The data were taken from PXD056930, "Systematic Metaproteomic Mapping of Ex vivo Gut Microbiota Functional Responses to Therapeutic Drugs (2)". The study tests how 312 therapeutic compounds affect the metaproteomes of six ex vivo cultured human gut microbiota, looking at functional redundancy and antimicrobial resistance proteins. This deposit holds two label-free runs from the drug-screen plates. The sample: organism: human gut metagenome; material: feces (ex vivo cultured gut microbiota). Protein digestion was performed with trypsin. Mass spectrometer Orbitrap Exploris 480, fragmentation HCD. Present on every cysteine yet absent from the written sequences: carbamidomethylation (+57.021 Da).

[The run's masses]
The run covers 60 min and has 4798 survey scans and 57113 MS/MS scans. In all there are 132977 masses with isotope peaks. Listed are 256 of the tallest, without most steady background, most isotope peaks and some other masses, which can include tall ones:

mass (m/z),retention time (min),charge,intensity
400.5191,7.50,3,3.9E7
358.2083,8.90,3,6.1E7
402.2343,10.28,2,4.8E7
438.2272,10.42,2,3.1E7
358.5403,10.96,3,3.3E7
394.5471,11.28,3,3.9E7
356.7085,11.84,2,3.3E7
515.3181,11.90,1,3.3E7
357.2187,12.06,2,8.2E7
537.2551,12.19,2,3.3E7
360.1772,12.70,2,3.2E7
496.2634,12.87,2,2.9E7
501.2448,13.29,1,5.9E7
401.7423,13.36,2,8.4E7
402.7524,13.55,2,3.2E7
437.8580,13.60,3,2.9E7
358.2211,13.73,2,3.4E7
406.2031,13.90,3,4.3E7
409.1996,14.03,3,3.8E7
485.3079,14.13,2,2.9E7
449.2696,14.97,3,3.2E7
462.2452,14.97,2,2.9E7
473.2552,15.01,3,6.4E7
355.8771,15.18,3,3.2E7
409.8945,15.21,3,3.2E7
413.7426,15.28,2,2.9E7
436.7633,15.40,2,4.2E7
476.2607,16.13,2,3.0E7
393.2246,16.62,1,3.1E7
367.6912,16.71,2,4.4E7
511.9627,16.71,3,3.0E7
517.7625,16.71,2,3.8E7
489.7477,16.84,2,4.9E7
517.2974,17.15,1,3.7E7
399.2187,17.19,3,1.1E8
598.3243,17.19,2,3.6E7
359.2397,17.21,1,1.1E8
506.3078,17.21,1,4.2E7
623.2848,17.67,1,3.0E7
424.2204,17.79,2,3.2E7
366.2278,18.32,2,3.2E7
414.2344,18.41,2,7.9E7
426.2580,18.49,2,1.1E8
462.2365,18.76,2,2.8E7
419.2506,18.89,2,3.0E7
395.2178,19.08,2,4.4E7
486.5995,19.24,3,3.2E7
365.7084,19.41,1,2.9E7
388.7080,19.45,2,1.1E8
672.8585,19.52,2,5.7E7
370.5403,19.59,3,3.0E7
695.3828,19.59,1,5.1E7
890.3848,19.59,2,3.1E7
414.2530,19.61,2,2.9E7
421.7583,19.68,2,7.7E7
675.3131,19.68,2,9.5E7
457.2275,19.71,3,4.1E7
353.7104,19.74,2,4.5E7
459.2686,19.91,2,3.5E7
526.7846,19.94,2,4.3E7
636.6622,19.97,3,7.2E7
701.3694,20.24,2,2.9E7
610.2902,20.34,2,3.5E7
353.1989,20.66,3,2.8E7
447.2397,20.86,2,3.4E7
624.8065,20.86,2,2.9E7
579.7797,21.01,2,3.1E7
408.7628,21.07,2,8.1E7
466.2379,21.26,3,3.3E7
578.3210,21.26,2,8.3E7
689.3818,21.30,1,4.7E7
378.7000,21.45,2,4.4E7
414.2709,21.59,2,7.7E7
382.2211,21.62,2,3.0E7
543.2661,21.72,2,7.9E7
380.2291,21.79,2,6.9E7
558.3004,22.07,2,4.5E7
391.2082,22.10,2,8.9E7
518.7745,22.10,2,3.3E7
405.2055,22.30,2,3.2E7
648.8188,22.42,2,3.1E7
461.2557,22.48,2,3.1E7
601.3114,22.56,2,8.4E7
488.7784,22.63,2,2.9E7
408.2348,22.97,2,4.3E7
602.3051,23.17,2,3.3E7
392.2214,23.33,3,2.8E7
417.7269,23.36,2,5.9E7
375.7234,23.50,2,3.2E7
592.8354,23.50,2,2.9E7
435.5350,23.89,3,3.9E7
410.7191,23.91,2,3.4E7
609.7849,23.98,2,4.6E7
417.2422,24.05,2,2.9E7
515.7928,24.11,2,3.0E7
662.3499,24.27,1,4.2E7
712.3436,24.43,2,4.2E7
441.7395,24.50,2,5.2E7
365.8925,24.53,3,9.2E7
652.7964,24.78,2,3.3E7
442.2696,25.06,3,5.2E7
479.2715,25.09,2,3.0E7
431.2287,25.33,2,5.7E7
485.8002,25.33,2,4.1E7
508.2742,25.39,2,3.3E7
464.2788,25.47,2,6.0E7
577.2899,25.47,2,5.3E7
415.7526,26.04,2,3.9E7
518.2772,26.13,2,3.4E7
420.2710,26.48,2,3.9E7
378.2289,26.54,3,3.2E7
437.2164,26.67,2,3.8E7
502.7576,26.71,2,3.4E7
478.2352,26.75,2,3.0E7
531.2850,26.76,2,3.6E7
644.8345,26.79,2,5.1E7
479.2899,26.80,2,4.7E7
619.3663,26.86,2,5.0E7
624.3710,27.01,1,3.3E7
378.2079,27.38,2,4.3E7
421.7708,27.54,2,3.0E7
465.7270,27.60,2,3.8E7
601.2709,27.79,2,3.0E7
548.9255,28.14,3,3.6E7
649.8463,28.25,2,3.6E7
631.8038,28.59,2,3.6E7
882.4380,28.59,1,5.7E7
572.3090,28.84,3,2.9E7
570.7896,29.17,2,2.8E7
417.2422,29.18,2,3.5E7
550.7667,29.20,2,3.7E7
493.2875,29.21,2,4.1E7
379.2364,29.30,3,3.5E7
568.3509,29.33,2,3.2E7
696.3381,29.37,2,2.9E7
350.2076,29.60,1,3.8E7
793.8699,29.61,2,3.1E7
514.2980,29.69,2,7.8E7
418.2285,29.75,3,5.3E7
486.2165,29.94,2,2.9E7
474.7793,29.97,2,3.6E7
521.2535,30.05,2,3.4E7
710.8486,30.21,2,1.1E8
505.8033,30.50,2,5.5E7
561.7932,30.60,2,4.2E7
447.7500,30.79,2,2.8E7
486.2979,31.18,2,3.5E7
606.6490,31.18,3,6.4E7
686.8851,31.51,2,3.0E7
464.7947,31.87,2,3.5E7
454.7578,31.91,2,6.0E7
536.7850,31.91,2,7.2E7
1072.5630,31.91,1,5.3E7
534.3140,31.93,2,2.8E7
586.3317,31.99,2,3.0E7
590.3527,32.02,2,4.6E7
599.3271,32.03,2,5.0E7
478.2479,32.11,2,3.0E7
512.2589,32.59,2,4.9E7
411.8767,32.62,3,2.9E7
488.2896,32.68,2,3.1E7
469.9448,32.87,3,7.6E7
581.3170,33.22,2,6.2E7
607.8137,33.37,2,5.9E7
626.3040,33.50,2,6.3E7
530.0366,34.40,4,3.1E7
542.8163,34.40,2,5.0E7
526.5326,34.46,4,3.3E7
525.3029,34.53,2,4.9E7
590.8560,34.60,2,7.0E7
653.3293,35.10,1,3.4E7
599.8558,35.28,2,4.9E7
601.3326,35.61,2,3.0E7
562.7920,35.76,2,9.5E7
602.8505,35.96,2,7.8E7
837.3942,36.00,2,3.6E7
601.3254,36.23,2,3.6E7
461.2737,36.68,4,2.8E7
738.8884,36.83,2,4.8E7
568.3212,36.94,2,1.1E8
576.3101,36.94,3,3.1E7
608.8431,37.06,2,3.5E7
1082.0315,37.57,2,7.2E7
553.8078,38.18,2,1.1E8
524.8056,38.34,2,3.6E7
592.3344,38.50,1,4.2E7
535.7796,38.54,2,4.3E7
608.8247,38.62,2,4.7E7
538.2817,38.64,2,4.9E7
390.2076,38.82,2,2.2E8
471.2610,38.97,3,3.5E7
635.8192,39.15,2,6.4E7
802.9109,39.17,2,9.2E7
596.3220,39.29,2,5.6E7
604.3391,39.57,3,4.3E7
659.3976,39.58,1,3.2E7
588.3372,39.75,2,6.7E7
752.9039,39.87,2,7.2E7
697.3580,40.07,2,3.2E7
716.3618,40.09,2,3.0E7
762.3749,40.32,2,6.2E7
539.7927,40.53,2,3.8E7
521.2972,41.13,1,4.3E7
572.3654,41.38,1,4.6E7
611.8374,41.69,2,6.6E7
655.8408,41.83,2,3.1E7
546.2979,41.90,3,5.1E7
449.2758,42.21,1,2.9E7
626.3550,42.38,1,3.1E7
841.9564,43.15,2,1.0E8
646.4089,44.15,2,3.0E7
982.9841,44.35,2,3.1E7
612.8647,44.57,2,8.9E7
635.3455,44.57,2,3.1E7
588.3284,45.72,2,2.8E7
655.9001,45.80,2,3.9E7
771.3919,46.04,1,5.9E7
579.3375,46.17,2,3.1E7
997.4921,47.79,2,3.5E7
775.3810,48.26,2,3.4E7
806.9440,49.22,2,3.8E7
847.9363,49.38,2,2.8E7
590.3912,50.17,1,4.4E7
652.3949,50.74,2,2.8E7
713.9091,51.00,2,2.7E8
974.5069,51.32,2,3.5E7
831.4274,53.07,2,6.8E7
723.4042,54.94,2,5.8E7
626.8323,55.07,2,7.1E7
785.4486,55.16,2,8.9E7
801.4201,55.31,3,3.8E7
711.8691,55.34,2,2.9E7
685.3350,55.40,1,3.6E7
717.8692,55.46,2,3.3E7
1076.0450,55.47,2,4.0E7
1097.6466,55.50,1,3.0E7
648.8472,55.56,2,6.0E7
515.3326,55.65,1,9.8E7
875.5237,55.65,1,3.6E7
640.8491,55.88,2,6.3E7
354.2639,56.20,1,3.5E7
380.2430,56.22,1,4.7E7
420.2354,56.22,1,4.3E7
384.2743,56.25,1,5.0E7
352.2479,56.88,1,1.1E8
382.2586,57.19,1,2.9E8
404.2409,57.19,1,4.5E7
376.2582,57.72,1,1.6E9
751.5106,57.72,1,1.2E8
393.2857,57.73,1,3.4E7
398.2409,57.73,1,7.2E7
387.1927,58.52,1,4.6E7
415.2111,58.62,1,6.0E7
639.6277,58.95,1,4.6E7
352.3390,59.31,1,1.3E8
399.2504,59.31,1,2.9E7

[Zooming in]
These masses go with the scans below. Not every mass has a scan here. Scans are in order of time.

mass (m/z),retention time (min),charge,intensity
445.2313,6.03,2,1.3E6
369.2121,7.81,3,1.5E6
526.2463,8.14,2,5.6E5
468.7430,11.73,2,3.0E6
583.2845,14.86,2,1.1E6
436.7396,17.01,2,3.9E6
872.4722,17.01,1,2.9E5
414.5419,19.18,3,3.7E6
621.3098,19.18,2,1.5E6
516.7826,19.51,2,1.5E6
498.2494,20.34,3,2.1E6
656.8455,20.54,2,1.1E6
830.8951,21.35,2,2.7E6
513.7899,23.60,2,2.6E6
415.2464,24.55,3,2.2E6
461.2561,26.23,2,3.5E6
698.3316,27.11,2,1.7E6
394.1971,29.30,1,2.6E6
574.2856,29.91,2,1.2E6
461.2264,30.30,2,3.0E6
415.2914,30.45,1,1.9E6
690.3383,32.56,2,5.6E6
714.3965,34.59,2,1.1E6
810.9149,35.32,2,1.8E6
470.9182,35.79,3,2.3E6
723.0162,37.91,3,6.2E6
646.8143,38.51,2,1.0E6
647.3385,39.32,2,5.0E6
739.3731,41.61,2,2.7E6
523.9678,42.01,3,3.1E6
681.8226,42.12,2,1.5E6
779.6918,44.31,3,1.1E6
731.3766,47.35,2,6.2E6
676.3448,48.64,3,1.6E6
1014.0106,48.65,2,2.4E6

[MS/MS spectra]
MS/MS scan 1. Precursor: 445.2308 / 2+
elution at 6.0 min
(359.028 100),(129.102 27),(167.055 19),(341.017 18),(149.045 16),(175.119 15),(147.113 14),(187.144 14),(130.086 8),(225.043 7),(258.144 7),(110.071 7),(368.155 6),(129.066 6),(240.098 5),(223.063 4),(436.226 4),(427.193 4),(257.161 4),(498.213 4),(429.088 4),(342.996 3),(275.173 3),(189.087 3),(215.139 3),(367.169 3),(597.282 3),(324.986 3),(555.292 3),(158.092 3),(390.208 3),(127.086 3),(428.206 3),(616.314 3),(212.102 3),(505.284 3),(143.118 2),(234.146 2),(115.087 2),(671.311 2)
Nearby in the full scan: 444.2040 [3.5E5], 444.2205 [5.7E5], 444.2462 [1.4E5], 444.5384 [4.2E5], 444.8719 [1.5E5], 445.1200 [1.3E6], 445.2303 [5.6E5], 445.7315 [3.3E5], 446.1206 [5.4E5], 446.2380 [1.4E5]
Annotation: 147.11 = y_1, 275.17 = y_2, 505.28 = y_4, 129.10 = y_1-H2O, 130.09 = y_1-NH3, 257.16 = y_2-H2O, 258.14 = y_2-NH3, 616.31 = y_5-NH3, 240.10 = b_2-NH3, 367.17 = b_3-H2O, 368.16 = b_3-NH3, 498.21 = b_4-H2O, 597.28 = b_5-H2O, 436.23 = p-H2O²⁺
Candidate: QQQMVQK (confidence 85%); none of these (confidence 15%)

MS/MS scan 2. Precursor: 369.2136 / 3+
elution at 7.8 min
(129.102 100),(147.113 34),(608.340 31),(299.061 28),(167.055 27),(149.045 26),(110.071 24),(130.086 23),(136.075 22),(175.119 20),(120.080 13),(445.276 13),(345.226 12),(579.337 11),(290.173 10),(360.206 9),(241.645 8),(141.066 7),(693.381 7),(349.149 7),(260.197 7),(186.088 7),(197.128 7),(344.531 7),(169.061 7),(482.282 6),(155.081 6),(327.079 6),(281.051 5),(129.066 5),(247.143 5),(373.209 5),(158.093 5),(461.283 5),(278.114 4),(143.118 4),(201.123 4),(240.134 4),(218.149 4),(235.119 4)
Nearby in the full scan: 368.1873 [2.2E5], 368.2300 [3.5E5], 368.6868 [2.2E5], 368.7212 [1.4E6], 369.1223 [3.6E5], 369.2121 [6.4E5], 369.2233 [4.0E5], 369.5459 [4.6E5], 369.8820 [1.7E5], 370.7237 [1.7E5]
Annotation: 175.12 = y_1, 345.23 = y_3, 482.28 = y_4, 241.65 = y_4²⁺, 579.34 = y_5, 290.17 = y_5²⁺, 693.38 = y_6, 186.09 = b_2, 169.06 = b_2-NH3, 158.09 = a_2, 110.07 = imm H
Candidate: GQKVNPHGIR (confidence 50%); GQKVNPHGLR (confidence 50%)

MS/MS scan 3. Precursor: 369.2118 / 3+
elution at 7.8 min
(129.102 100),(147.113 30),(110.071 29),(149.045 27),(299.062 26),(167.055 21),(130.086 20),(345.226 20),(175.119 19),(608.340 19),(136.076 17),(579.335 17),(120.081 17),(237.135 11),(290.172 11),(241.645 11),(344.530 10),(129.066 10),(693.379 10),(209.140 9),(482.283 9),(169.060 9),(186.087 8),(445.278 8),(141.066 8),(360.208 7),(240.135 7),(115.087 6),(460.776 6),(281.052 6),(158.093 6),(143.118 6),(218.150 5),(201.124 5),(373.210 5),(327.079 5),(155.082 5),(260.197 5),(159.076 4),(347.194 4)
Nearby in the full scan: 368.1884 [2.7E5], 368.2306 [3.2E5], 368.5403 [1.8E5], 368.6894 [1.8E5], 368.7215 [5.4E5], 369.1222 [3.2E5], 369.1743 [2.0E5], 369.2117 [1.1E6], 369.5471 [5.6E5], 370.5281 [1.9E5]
Annotation: 175.12 = y_1, 345.23 = y_3, 482.28 = y_4, 241.65 = y_4²⁺, 579.34 = y_5, 290.17 = y_5²⁺, 693.38 = y_6, 347.19 = y_6²⁺, 460.78 = y_8²⁺, 186.09 = b_2, 169.06 = b_2-NH3, 158.09 = a_2, 110.07 = imm H
Candidate: GQKVNPHGIR (confidence 50%); GQKVNPHGLR (confidence 50%)

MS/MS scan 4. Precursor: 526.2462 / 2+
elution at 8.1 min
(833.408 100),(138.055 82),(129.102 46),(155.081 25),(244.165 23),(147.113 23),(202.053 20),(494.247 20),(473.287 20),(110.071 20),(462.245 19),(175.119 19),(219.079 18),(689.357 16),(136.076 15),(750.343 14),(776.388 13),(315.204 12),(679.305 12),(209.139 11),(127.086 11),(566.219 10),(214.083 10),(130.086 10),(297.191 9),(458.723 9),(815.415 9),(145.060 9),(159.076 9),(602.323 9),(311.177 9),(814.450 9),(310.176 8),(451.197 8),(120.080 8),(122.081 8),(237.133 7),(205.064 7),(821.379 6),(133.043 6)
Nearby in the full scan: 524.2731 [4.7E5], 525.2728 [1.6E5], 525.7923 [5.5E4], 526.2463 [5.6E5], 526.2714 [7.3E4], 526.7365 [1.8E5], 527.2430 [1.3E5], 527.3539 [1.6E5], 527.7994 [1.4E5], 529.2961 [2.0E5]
Annotation: 175.12 = y_1, 473.29 = y_4, 602.32 = y_5, 689.36 = y_6, 776.39 = y_7, 833.41 = y_8, 219.08 = b_2, 155.08 = b_2-CH4SO, 494.25 = p-CH4SO²⁺
Candidate: AM(+15.99)GSSEGLQR (confidence 99%)

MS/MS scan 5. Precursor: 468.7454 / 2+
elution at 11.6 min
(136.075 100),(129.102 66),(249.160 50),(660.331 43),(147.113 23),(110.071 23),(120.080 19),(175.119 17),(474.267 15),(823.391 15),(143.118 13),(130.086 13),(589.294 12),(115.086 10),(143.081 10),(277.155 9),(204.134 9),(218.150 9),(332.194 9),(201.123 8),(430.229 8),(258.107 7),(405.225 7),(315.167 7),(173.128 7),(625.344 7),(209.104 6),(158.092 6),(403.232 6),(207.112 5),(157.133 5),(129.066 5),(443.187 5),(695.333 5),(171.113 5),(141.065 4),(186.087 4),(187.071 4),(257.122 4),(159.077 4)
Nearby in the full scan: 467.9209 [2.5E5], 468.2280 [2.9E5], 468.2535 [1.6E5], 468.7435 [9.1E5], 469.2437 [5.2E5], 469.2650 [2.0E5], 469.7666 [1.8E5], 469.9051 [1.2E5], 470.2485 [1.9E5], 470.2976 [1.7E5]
Annotation: 147.11 = y_1, 218.15 = y_2, 332.19 = y_3, 403.23 = y_4, 474.27 = y_5, 589.29 = y_6, 660.33 = y_7, 823.39 = y_8, 277.16 = b_2, 129.10 = y_1-H2O, 130.09 = y_1-NH3, 201.12 = y_2-NH3, 315.17 = y_3-NH3, 249.16 = a_2, 115.09 = internal AA-CO, 143.08 = internal AA, 158.09 = internal AN-CO, 159.08 = internal AD-CO, 186.09 = internal AN, 187.07 = internal AD, 257.12 = internal AAN, 258.11 = internal ADA, 136.08 = imm Y
Candidate: LYADAANAK (confidence 99%)

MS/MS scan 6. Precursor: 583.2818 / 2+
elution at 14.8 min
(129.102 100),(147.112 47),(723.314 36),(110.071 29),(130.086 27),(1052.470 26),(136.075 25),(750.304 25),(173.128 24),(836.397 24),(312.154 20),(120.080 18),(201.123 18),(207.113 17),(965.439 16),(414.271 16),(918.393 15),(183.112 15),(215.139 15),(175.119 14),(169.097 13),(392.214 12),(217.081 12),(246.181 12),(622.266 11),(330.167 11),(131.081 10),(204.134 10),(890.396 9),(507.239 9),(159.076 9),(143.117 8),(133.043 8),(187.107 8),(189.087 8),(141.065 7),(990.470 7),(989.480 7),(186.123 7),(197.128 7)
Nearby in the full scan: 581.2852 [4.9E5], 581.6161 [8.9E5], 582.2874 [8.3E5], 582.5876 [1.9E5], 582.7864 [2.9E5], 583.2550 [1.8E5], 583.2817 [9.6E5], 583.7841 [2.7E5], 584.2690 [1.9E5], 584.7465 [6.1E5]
Annotation: 147.11 = y_1, 392.21 = y_4, 507.24 = y_5, 622.27 = y_6, 723.31 = y_7, 836.40 = y_8, 965.44 = y_9, 1052.47 = y_10, 201.12 = b_2, 330.17 = b_3, 129.10 = y_1-H2O, 130.09 = y_1-NH3, 183.11 = b_2-H2O, 312.15 = b_3-H2O, 173.13 = a_2, 131.08 = internal SA-CO, 141.07 = internal SA-H2O, 159.08 = internal SA, 189.09 = internal SE-CO, 197.13 = internal LT-H2O, 215.14 = internal LT, 217.08 = internal SE
Candidate: LSELTDDSSAK (confidence 99%)

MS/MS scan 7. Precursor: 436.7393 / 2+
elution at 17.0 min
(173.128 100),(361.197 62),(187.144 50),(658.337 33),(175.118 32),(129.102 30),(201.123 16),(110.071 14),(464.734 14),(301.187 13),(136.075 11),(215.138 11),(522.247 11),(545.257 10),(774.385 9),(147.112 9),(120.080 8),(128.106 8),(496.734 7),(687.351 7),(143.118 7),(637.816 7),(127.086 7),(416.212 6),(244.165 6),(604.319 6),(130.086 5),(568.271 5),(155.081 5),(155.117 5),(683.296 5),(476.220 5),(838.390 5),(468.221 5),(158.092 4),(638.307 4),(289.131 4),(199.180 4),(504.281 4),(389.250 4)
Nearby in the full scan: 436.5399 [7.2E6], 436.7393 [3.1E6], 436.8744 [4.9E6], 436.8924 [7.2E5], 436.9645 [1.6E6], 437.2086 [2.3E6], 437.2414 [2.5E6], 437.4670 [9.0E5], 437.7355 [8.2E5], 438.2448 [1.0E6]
Annotation: 147.11 = y_1, 244.17 = y_2, 301.19 = y_3, 416.21 = y_4, 545.26 = y_5, 658.34 = y_6, 215.14 = b_2, 129.10 = y_1-H2O, 130.09 = y_1-NH3, 187.14 = a_2
Candidate: TLIEDGPK (confidence 99%)

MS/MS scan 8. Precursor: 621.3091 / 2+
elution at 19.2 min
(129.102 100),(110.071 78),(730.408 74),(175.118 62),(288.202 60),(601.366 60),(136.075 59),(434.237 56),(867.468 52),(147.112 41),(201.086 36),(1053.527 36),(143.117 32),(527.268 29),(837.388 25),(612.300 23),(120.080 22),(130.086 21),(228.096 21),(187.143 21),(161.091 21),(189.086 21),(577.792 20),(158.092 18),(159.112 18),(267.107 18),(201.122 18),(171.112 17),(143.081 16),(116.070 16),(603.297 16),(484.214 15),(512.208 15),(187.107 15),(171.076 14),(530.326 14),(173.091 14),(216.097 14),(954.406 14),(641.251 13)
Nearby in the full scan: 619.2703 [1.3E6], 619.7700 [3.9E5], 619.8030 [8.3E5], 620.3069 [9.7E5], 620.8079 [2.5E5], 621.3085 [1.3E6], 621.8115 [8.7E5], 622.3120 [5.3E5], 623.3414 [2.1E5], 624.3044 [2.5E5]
Annotation: 175.12 = y_1, 288.20 = y_2, 530.33 = y_4, 601.37 = y_5, 730.41 = y_6, 867.47 = y_7, 434.24 = y_7²⁺, 1053.53 = y_9, 527.27 = y_9²⁺, 577.79 = y_10²⁺, 189.09 = b_2, 512.21 = b_5, 641.25 = b_6, 954.41 = b_9, 158.09 = y_1-NH3, 171.08 = b_2-H2O, 228.10 = b_3-H2O, 161.09 = a_2, 484.21 = a_5, 612.30 = p-H2O²⁺, 173.09 = internal EA-CO, 201.09 = internal EA, 267.11 = internal EH, 110.07 = imm H
Candidate: STGEHEALELR (confidence 99%)

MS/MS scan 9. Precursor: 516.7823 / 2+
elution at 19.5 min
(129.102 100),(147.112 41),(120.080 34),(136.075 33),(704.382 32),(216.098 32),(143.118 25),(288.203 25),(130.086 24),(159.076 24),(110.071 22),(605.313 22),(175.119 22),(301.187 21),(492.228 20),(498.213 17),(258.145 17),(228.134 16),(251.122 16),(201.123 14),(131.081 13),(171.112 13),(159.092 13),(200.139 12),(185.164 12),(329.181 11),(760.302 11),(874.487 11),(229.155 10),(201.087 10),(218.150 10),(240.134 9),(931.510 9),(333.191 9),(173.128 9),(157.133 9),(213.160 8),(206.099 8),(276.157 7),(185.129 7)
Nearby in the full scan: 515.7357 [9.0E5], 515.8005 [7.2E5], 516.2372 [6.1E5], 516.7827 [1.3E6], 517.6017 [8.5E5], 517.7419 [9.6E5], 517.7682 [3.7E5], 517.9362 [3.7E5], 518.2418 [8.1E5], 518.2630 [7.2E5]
Annotation: 147.11 = y_1, 276.16 = y_2, 492.23 = y_4, 605.31 = y_5, 704.38 = y_6, 874.49 = y_8, 931.51 = y_9, 159.08 = b_2, 216.10 = b_3, 329.18 = b_4, 129.10 = y_1-H2O, 130.09 = y_1-NH3, 258.15 = y_2-H2O, 131.08 = a_2, 301.19 = a_4, 228.13 = internal GGI
Candidate: TGGIVISEEK (confidence 99%)

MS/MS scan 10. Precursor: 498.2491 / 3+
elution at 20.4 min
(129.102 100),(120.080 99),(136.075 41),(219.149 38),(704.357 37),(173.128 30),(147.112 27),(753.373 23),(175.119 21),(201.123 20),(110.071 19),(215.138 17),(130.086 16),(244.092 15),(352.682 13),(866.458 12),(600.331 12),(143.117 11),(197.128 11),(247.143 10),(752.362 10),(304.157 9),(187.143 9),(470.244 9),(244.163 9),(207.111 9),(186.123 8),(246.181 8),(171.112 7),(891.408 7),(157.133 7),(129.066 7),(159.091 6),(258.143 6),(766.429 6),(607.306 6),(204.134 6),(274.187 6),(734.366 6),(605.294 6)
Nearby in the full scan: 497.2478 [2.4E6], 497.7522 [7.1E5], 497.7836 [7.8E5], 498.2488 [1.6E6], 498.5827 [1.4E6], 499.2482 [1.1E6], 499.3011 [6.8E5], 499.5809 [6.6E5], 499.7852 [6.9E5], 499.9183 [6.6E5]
Annotation: 175.12 = y_1, 470.24 = y_4, 607.31 = y_5, 304.16 = y_5²⁺, 704.36 = y_6, 352.68 = y_6²⁺, 247.14 = b_2, 219.15 = a_2, 244.09 = internal AGD, 110.07 = imm H, 120.08 = imm F
Candidate: FVAGDLADPHGTHR (confidence 80%); none of these (confidence 20%)

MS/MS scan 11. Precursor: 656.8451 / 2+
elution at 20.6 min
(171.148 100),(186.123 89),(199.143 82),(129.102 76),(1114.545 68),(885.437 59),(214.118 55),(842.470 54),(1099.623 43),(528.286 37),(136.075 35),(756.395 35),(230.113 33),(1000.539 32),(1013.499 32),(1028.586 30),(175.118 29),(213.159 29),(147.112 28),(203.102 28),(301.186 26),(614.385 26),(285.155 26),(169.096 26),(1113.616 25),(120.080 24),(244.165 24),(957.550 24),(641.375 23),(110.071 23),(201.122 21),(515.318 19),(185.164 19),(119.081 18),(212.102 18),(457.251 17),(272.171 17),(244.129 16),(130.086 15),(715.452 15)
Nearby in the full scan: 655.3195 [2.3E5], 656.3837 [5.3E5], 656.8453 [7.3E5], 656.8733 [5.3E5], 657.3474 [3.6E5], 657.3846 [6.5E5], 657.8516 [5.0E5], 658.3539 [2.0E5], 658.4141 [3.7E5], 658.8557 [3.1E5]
Annotation: 175.12 = y_1, 272.17 = y_2, 457.25 = y_4, 528.29 = y_5, 641.38 = y_6, 756.40 = y_7, 885.44 = y_8, 1013.50 = y_9, 1114.55 = y_10, 199.14 = b_2, 171.15 = a_2
Candidate: VVTQEDIANAPR (confidence 99%)

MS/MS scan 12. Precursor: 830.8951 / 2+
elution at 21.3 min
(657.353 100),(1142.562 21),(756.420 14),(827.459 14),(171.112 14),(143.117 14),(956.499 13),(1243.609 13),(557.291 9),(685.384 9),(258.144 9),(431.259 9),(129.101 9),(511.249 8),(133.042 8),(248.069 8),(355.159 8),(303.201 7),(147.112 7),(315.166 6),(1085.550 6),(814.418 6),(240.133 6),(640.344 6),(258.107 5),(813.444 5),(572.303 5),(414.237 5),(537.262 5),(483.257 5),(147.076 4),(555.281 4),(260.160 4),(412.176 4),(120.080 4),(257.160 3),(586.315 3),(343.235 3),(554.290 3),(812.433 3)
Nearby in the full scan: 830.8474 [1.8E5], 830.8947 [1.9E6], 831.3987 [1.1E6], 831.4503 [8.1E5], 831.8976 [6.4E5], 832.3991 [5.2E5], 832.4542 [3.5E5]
Annotation: 147.11 = y_1, 303.20 = y_3, 431.26 = y_4, 657.35 = y_6, 756.42 = y_7, 827.46 = y_8, 414.24 = y_8²⁺, 956.50 = y_9, 1085.55 = y_10, 1142.56 = y_11, 1243.61 = y_12, 171.11 = b_2, 258.14 = b_3, 129.10 = y_1-H2O, 240.13 = b_3-H2O, 143.12 = a_2, 248.07 = internal SC, 258.11 = internal EQ, 355.16 = internal PEQ, 511.25 = internal PEQGV, 133.04 = imm C(cam)
Candidate: GLSCTGEEAVPEQGVK (confidence 99%)

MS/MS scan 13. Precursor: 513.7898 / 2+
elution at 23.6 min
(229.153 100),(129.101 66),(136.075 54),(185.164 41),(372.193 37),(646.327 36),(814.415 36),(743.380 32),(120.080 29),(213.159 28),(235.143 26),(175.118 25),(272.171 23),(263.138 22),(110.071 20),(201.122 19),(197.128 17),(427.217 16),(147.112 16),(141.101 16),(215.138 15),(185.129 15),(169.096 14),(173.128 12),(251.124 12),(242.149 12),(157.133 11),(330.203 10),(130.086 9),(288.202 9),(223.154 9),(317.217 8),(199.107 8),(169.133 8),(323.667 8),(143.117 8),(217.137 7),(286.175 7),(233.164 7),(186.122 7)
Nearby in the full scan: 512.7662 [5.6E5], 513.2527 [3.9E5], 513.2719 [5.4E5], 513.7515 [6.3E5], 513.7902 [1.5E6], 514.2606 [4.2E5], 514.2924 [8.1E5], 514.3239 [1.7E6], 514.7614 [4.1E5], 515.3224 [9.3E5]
Annotation: 175.12 = y_1, 646.33 = y_5, 323.67 = y_5²⁺, 743.38 = y_6, 372.19 = y_6²⁺, 814.42 = y_7, 213.16 = b_2, 185.16 = a_2, 136.08 = imm Y
Candidate: LVAPPNPYR (confidence 85%); none of these (confidence 15%)

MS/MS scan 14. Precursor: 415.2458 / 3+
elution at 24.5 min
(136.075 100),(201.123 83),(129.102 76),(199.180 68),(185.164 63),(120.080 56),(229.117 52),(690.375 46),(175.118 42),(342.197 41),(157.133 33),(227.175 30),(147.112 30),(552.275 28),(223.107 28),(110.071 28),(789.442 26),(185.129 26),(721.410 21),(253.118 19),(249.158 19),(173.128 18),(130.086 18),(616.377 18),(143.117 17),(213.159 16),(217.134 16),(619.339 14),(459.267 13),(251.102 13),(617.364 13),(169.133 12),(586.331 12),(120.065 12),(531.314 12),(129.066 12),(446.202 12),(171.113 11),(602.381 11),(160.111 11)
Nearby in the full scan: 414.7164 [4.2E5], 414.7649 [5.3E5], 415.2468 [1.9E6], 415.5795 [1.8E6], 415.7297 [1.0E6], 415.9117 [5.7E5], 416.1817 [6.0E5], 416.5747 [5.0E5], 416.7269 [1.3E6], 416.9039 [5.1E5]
Annotation: 147.11 = y_1, 619.34 = y_5, 690.38 = y_6, 789.44 = y_7, 227.18 = b_2, 342.20 = b_3, 129.10 = y_1-H2O, 130.09 = y_1-NH3, 199.18 = a_2
Candidate: ILDLVATNKEK (confidence 99%)

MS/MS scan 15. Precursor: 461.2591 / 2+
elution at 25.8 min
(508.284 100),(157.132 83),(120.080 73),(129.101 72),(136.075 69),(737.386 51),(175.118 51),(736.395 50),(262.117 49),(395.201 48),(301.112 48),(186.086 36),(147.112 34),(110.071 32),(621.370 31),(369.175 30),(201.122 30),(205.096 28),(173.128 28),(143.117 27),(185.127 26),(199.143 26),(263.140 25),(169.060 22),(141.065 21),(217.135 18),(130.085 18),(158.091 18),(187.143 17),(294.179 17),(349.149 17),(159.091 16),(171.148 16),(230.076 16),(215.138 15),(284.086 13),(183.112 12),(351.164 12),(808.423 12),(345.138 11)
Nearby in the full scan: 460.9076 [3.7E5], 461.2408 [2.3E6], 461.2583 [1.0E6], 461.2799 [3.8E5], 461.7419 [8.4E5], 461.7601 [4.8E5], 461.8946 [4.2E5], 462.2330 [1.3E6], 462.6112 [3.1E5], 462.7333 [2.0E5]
Annotation: 175.12 = y_1, 737.39 = y_6, 808.42 = y_7, 185.13 = b_2, 158.09 = y_1-NH3, 157.13 = a_2, 120.08 = imm F
Candidate: IANFISTR (confidence 35%); none of these (confidence 65%)

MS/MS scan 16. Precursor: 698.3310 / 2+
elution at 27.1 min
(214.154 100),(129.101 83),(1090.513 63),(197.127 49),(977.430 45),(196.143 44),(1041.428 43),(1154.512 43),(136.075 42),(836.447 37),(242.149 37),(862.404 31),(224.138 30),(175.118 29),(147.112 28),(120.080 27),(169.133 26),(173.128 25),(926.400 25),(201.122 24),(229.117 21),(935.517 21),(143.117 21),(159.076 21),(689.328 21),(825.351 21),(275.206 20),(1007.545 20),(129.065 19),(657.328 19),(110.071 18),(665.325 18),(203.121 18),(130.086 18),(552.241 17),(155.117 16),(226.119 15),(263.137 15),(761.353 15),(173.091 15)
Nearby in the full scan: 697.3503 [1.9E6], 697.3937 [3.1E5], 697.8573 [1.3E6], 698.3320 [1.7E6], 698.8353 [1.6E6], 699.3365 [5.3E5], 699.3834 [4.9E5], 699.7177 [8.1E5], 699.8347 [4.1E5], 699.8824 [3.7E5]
Annotation: 175.12 = y_1, 552.24 = y_4, 665.33 = y_5, 825.35 = y_6, 926.40 = y_7, 1041.43 = y_8, 1154.51 = y_9, 242.15 = b_2, 761.35 = y_6-CH4SO, 862.40 = y_7-CH4SO, 977.43 = y_8-CH4SO, 1090.51 = y_9-CH4SO, 224.14 = b_2-H2O, 214.15 = a_2, 689.33 = p-H2O²⁺
Candidate: QIIDTCLEM(+15.99)TR (confidence 99%)

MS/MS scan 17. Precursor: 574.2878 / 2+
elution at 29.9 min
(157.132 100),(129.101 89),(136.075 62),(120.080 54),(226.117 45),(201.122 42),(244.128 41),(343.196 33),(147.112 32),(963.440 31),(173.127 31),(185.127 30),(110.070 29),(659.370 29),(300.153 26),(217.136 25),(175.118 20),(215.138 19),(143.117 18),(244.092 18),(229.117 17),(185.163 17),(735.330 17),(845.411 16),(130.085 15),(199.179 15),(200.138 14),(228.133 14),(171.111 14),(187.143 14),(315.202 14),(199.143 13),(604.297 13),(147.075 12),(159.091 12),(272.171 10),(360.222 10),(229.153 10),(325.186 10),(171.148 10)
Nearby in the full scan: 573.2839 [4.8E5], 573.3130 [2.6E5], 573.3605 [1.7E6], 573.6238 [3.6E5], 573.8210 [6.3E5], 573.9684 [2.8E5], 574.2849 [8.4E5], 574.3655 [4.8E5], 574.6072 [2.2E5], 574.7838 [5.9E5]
Annotation: 147.11 = y_1, 360.22 = y_4, 735.33 = y_7, 963.44 = y_9, 185.13 = b_2, 300.15 = b_3, 129.10 = y_1-H2O, 130.09 = y_1-NH3, 200.14 = y_2-H2O, 201.12 = y_2-NH3, 343.20 = y_4-NH3, 157.13 = a_2
Candidate: AIDLMDEAAAK (confidence 99%)

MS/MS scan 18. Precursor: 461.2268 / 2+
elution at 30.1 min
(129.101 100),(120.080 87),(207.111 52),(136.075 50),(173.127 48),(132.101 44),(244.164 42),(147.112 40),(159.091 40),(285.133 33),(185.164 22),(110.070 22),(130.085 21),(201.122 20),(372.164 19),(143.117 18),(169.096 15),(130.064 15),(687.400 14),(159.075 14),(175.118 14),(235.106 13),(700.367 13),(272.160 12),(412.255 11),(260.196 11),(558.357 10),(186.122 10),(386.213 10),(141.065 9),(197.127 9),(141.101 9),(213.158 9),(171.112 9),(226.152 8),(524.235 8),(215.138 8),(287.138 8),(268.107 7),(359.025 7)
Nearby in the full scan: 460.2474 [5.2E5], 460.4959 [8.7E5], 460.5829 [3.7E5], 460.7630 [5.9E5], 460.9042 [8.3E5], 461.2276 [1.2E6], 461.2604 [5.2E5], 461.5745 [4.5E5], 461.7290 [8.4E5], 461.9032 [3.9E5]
Annotation: none made
Candidate: unassigned

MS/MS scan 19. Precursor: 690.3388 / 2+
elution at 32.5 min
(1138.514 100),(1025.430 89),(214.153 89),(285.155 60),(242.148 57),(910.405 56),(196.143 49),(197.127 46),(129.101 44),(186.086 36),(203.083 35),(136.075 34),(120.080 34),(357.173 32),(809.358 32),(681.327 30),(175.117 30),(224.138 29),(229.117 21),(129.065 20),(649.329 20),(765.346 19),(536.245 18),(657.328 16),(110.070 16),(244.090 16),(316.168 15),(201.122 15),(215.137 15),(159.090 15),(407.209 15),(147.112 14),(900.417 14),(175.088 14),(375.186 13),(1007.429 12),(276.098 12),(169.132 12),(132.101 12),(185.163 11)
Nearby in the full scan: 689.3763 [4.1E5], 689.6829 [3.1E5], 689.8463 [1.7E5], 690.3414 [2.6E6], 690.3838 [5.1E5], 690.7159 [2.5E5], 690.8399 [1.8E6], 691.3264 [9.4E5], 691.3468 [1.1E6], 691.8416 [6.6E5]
Compared with scan 16, this peptide measures about 15.98 Da lighter. The peaks in common include scan 16's b_2 and y_1. Moved by the same mass: scan 16's y_4 to 536.25, y_5 to 649.33, y_6 to 809.36, y_7 to 910.41, y_8 to 1025.43.
Annotation: 175.12 = y_1, 536.25 = y_4, 649.33 = y_5, 809.36 = y_6, 910.41 = y_7, 1025.43 = y_8, 1138.51 = y_9, 242.15 = b_2, 1007.43 = y_8-H2O, 224.14 = b_2-H2O, 214.15 = a_2, 681.33 = p-H2O²⁺, 201.12 = internal ID-CO, 229.12 = internal ID
Candidate: QIIDTCLEMTR (confidence 99%)

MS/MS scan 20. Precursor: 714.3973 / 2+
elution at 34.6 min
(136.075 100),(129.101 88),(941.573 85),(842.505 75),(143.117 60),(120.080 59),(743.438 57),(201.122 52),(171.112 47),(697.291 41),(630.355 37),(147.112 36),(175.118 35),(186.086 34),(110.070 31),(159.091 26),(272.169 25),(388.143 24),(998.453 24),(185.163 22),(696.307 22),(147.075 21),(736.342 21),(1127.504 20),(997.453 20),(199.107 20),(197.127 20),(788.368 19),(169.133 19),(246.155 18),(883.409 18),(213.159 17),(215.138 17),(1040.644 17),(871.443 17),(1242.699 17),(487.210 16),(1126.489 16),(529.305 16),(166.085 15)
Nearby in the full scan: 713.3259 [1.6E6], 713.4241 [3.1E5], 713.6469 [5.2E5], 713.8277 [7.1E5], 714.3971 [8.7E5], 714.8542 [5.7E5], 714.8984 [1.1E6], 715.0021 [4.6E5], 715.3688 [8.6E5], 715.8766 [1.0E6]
Annotation: 175.12 = y_1, 272.17 = y_2, 529.31 = y_5, 630.36 = y_6, 743.44 = y_7, 842.51 = y_8, 941.57 = y_9, 1040.64 = y_10, 1242.70 = y_12, 186.09 = b_2, 388.14 = b_4, 487.21 = b_5
Candidate: ANSDVVVITSGIPR (confidence 99%)

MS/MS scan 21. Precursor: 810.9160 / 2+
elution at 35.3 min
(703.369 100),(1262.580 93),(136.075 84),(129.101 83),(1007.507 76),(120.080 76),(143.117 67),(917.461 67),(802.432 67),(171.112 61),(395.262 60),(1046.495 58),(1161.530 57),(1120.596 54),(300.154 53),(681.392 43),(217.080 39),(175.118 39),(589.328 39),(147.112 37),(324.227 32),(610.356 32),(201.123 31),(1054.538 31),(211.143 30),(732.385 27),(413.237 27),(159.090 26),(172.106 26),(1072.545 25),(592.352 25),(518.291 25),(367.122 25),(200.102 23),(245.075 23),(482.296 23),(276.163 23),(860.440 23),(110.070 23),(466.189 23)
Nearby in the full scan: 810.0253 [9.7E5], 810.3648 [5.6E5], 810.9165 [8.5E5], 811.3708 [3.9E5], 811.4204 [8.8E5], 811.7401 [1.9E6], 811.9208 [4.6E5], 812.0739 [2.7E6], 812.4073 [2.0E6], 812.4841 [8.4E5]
Annotation: 147.11 = y_1, 732.39 = y_6, 860.44 = y_7, 1007.51 = y_8, 1120.60 = y_9, 200.10 = b_2, 129.10 = y_1-H2O, 172.11 = a_2, 120.08 = imm F
Candidate: QADSVIFQTENQLK (confidence 90%)

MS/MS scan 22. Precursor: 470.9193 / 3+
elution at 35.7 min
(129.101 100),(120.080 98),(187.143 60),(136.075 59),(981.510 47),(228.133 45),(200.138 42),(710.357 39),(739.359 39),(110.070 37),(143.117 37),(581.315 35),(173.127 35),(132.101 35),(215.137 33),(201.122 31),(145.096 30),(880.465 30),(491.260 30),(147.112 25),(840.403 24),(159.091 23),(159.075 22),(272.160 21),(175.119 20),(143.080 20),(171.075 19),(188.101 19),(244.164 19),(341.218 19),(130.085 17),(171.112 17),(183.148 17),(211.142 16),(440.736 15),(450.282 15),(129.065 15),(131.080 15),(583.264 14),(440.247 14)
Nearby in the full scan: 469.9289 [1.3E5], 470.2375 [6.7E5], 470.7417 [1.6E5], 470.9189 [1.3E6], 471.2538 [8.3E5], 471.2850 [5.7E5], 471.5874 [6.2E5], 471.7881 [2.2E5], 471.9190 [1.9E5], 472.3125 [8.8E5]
Annotation: 147.11 = y_1, 450.28 = y_3, 581.32 = y_4, 710.36 = y_5, 880.47 = y_7, 440.74 = y_7²⁺, 981.51 = y_8, 491.26 = y_8²⁺, 129.10 = y_1-H2O, 130.09 = y_1-NH3, 188.10 = a_2, 272.16 = internal ITG, 120.08 = imm F
Candidate: NTTITGLEMFRK (confidence 99%)

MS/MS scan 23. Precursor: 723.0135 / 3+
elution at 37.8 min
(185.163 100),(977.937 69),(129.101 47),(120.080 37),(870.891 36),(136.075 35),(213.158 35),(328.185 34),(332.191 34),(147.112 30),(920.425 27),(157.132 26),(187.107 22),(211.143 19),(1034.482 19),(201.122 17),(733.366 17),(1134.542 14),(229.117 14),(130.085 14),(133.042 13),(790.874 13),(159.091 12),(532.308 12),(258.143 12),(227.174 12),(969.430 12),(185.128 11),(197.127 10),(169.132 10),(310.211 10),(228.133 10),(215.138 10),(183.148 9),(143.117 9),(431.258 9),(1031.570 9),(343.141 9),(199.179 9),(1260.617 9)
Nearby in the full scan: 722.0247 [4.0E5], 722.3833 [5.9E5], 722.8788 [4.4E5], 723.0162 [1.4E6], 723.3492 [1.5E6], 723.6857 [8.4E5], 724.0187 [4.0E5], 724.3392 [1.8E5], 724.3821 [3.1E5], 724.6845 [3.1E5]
Annotation: 147.11 = y_1, 332.19 = y_3, 431.26 = y_4, 532.31 = y_5, 733.37 = y_13²⁺, 790.87 = y_14²⁺, 870.89 = y_15²⁺, 920.43 = y_16²⁺, 977.94 = y_17²⁺, 1034.48 = y_18²⁺, 213.16 = b_2, 328.19 = b_3, 129.10 = y_1-H2O, 130.09 = y_1-NH3, 258.14 = y_2-NH3, 1134.54 = y_10-H2O, 969.43 = y_17-NH3²⁺, 185.16 = a_2, 157.13 = internal AL-CO, 185.13 = internal AL, 201.12 = internal TV, 229.12 = internal LD, 133.04 = imm C(cam), 136.08 = imm Y
Candidate: VLDVCDALERGDYETVGQK (confidence 99%)

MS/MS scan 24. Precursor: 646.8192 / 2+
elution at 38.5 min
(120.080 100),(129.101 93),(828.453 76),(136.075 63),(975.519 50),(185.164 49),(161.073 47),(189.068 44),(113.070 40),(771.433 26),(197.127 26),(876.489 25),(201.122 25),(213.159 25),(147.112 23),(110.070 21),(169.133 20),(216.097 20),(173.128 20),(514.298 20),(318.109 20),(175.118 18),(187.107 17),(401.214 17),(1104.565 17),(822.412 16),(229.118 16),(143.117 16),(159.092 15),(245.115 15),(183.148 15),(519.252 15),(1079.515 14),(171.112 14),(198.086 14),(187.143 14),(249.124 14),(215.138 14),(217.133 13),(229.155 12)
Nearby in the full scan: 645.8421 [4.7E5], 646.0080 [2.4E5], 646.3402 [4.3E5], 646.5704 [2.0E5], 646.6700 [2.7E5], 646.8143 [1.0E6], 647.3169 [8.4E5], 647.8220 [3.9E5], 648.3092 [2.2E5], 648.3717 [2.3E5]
Annotation: 245.12 = y_2, 401.21 = y_3, 514.30 = y_4, 771.43 = y_7, 828.45 = y_8, 975.52 = y_9, 1104.57 = y_10, 189.07 = b_2, 318.11 = b_3, 161.07 = a_2, 120.08 = imm F
Candidate: GMEFGGSILRPE (confidence 99%)

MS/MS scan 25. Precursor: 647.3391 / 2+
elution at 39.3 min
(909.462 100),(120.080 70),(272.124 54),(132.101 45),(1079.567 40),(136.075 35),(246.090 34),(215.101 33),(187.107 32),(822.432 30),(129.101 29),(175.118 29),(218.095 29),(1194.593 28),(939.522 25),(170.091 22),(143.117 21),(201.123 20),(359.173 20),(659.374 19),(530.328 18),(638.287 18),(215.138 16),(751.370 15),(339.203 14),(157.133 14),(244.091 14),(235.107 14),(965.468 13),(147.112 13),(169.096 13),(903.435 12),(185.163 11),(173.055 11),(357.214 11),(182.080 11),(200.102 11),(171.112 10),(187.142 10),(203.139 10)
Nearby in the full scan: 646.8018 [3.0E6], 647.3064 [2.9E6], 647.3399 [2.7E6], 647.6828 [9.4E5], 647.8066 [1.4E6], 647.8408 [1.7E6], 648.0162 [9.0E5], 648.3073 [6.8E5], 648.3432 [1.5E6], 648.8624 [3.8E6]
Annotation: 175.12 = y_1, 530.33 = y_4, 659.37 = y_5, 822.43 = y_6, 909.46 = y_7, 1079.57 = y_9, 1194.59 = y_10, 215.10 = b_2, 272.12 = b_3, 187.11 = a_2, 143.12 = internal GL-CO, 171.11 = internal GL, 173.06 = internal DG, 201.12 = internal LS, 136.08 = imm Y
Candidate: VDGLSYEILER (confidence 99%)

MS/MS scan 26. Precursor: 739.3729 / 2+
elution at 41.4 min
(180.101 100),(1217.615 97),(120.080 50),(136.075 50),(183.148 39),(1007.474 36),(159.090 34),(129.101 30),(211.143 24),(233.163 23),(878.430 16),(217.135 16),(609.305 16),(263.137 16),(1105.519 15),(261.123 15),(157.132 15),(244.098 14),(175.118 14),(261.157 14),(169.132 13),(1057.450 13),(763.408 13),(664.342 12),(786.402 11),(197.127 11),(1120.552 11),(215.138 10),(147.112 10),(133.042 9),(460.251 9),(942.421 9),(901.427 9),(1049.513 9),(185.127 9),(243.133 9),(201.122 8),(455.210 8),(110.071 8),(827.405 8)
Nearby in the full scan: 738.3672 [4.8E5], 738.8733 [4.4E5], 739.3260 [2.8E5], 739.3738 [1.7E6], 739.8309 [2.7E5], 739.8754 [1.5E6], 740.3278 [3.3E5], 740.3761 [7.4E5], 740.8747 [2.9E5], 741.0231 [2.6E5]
Annotation: 175.12 = y_1, 664.34 = y_6, 763.41 = y_7, 878.43 = y_8, 1007.47 = y_9, 1120.55 = y_10, 1217.62 = y_11, 609.31 = y_11²⁺, 261.12 = b_2, 197.13 = b_2-CH4SO, 455.21 = internal PIED
Candidate: LM(+15.99)PIEDVMTISGR (confidence 99%)

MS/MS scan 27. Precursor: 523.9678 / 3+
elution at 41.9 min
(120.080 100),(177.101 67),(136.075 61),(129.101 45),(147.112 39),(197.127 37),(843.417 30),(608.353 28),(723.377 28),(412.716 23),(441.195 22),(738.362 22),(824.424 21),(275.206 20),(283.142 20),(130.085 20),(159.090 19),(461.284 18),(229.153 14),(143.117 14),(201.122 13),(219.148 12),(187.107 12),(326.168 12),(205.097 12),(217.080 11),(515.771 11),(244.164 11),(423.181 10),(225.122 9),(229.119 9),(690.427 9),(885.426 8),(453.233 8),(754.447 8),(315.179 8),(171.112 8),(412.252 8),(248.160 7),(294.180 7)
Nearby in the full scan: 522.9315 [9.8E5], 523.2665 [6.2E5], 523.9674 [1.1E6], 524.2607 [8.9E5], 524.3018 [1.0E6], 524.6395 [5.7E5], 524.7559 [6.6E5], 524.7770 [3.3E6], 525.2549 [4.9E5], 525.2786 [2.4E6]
Annotation: 147.11 = y_1, 244.16 = y_2, 412.25 = y_4, 754.45 = y_7, 129.10 = y_1-H2O, 130.09 = y_1-NH3, 219.15 = a_2, 120.08 = imm F
Candidate: VFDVELLDVKPAPK (confidence 70%); none of these (confidence 30%)

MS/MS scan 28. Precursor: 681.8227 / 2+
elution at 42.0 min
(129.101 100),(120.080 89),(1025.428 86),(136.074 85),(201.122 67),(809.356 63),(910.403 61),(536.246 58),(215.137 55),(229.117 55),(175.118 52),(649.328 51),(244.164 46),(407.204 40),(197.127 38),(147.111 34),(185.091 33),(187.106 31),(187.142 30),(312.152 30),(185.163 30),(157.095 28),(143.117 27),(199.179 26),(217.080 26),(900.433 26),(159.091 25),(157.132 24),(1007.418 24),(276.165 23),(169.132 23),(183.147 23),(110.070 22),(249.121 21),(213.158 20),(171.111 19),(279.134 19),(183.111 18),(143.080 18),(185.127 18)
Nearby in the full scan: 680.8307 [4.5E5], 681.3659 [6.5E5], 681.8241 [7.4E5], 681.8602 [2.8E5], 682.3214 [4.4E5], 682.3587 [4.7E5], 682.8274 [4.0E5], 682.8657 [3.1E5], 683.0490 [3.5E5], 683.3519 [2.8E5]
Relative to scan 19, the neutral mass is about 17.03 Da lighter. Recurring here: that scan's y_1, y_4, y_5, y_6, y_7 and y_8.
Annotation: 175.12 = y_1, 276.17 = y_2, 407.20 = y_3, 536.25 = y_4, 649.33 = y_5, 809.36 = y_6, 910.40 = y_7, 1025.43 = y_8, 1007.42 = y_8-H2O, 197.13 = a_2
Candidate: (-17.03)-QIIDTCLEMTR (confidence 99%)

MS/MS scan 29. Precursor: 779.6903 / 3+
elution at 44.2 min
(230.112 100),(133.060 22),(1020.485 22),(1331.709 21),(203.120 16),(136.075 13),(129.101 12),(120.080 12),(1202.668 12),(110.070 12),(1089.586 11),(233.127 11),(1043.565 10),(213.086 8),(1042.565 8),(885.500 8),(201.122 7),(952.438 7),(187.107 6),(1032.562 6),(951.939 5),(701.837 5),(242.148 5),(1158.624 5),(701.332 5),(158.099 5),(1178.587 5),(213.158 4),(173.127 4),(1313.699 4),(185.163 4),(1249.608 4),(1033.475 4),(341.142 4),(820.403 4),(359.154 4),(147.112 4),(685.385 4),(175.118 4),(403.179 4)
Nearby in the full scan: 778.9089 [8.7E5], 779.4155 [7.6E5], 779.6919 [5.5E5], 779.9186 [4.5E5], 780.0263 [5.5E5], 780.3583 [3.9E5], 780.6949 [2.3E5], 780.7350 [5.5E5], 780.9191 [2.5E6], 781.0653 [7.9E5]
Annotation: 175.12 = y_1, 1020.49 = y_9, 701.33 = y_12²⁺, 951.94 = y_17²⁺, 1033.48 = y_18²⁺, 110.07 = imm H, 120.08 = imm F, 136.08 = imm Y, 701.84 = y_12²⁺ M+1, 952.44 = y_17²⁺ M+1
Candidate: SSPYGTVEDPFHPAELCFGAR (confidence 90%)

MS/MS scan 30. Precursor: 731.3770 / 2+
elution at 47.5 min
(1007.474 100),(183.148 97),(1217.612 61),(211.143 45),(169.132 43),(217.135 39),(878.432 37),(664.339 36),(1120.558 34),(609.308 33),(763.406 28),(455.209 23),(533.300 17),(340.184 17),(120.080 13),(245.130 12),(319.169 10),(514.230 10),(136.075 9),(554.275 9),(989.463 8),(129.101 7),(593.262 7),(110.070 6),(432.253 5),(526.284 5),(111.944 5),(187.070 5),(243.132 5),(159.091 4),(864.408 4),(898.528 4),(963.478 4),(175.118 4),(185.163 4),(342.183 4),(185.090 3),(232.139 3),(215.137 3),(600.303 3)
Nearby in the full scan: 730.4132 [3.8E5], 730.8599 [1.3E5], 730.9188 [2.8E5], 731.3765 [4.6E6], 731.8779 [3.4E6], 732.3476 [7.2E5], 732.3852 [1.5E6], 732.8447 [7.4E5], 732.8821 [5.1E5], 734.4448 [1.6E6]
Compared with scan 26, this peptide measures about 15.99 Da lighter. Recurring here: that scan's y_1, y_6, y_7, y_8, y_9, y_10, y_11 and y_11²⁺. Moved by the same mass: that scan's b_2 to 245.13.
Annotation: 175.12 = y_1, 232.14 = y_2, 319.17 = y_3, 432.25 = y_4, 533.30 = y_5, 664.34 = y_6, 763.41 = y_7, 878.43 = y_8, 1007.47 = y_9, 1120.56 = y_10, 1217.61 = y_11, 609.31 = y_11²⁺, 245.13 = b_2, 342.18 = b_3, 989.46 = y_9-H2O, 600.30 = y_11-H2O²⁺, 217.14 = a_2, 183.15 = internal PI-CO, 211.14 = internal PI, 215.14 = internal TI, 243.13 = internal IE, 340.18 = internal PIE, 455.21 = internal PIED, 554.28 = internal PIEDV
Candidate: LMPIEDVMTISGR (confidence 99%)

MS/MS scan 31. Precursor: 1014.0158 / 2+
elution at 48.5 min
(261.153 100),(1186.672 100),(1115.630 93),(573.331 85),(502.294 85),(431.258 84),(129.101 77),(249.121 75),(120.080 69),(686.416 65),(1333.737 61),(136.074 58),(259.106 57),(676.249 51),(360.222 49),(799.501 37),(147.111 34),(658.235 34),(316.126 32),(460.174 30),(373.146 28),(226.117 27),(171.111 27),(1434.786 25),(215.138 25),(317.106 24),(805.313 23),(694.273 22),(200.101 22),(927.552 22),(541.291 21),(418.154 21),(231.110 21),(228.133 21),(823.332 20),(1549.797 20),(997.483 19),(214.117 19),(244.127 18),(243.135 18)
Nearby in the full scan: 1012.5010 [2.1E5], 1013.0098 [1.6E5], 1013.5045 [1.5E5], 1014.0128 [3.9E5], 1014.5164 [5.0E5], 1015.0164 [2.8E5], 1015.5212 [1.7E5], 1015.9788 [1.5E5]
Annotation: 147.11 = y_1, 261.15 = y_2, 360.22 = y_3, 431.26 = y_4, 502.29 = y_5, 573.33 = y_6, 686.42 = y_7, 799.50 = y_8, 927.55 = y_9, 1115.63 = y_11, 1186.67 = y_12, 1333.74 = y_13, 1434.79 = y_14, 1549.80 = y_15, 129.10 = y_1-H2O, 244.13 = y_2-NH3, 259.11 = b_2-H2O, 316.13 = b_3-H2O, 373.15 = b_4-H2O, 460.17 = b_5-H2O, 676.25 = b_7-H2O, 249.12 = a_2, 171.11 = internal AV, 214.12 = internal VN, 317.11 = internal GGSD, 120.08 = imm F
Candidate: EFGGSDTFATSQILAAAVNK (confidence 90%)

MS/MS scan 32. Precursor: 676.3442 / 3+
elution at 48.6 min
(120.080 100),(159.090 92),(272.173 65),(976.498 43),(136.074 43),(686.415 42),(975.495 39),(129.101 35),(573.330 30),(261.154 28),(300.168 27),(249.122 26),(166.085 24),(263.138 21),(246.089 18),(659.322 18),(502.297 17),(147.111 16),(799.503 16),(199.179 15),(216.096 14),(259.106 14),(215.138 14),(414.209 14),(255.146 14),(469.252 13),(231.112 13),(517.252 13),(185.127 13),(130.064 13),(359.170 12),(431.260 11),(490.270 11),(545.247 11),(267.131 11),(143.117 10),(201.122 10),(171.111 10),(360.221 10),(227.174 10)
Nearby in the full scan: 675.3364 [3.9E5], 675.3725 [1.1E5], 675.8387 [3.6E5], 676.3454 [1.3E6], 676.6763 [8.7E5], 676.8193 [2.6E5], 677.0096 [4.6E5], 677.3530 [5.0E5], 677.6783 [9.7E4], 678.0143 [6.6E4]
The same neutral mass as scan 31, in a different charge state and at about the same time. Recurring here: scan 31's y_1, y_2, y_3, y_4, y_5, y_6, y_7 and y_8.
Annotation: 147.11 = y_1, 261.15 = y_2, 360.22 = y_3, 431.26 = y_4, 502.30 = y_5, 573.33 = y_6, 686.42 = y_7, 799.50 = y_8, 129.10 = y_1-H2O, 259.11 = b_2-H2O, 249.12 = a_2, 120.08 = imm F
Candidate: EFGGSDTFATSQILAAAVNK (confidence 90%)

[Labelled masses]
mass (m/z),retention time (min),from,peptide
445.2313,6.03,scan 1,QQQMVQK
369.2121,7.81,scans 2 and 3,GQKVNPHGIR (I or L uncertain)
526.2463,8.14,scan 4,AM(+15.99)GSSEGLQR
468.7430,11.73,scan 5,LYADAANAK
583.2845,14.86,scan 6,LSELTDDSSAK
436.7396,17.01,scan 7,TLIEDGPK
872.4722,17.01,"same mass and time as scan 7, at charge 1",TLIEDGPK
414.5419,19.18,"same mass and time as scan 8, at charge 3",STGEHEALELR
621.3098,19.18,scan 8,STGEHEALELR
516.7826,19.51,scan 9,TGGIVISEEK
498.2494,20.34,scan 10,FVAGDLADPHGTHR (uncertain)
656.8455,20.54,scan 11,VVTQEDIANAPR
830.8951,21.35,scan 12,GLSCTGEEAVPEQGVK
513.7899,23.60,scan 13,LVAPPNPYR
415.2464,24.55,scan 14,ILDLVATNKEK
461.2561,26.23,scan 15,IANFISTR (only a guess)
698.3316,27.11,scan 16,QIIDTCLEM(+15.99)TR
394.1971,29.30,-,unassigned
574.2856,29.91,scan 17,AIDLMDEAAAK
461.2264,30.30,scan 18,unassigned
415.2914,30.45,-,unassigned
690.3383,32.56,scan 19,QIIDTCLEMTR
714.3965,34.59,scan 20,ANSDVVVITSGIPR
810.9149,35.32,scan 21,QADSVIFQTENQLK
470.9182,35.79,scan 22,NTTITGLEMFRK
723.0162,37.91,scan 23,VLDVCDALERGDYETVGQK
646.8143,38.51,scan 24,GMEFGGSILRPE
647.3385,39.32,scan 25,VDGLSYEILER
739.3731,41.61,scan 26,LM(+15.99)PIEDVMTISGR
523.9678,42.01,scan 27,VFDVELLDVKPAPK (uncertain)
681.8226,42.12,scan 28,(-17.03)-QIIDTCLEMTR
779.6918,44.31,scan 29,SSPYGTVEDPFHPAELCFGAR
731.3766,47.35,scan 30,LMPIEDVMTISGR
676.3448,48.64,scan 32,EFGGSDTFATSQILAAAVNK
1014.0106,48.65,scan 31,EFGGSDTFATSQILAAAVNK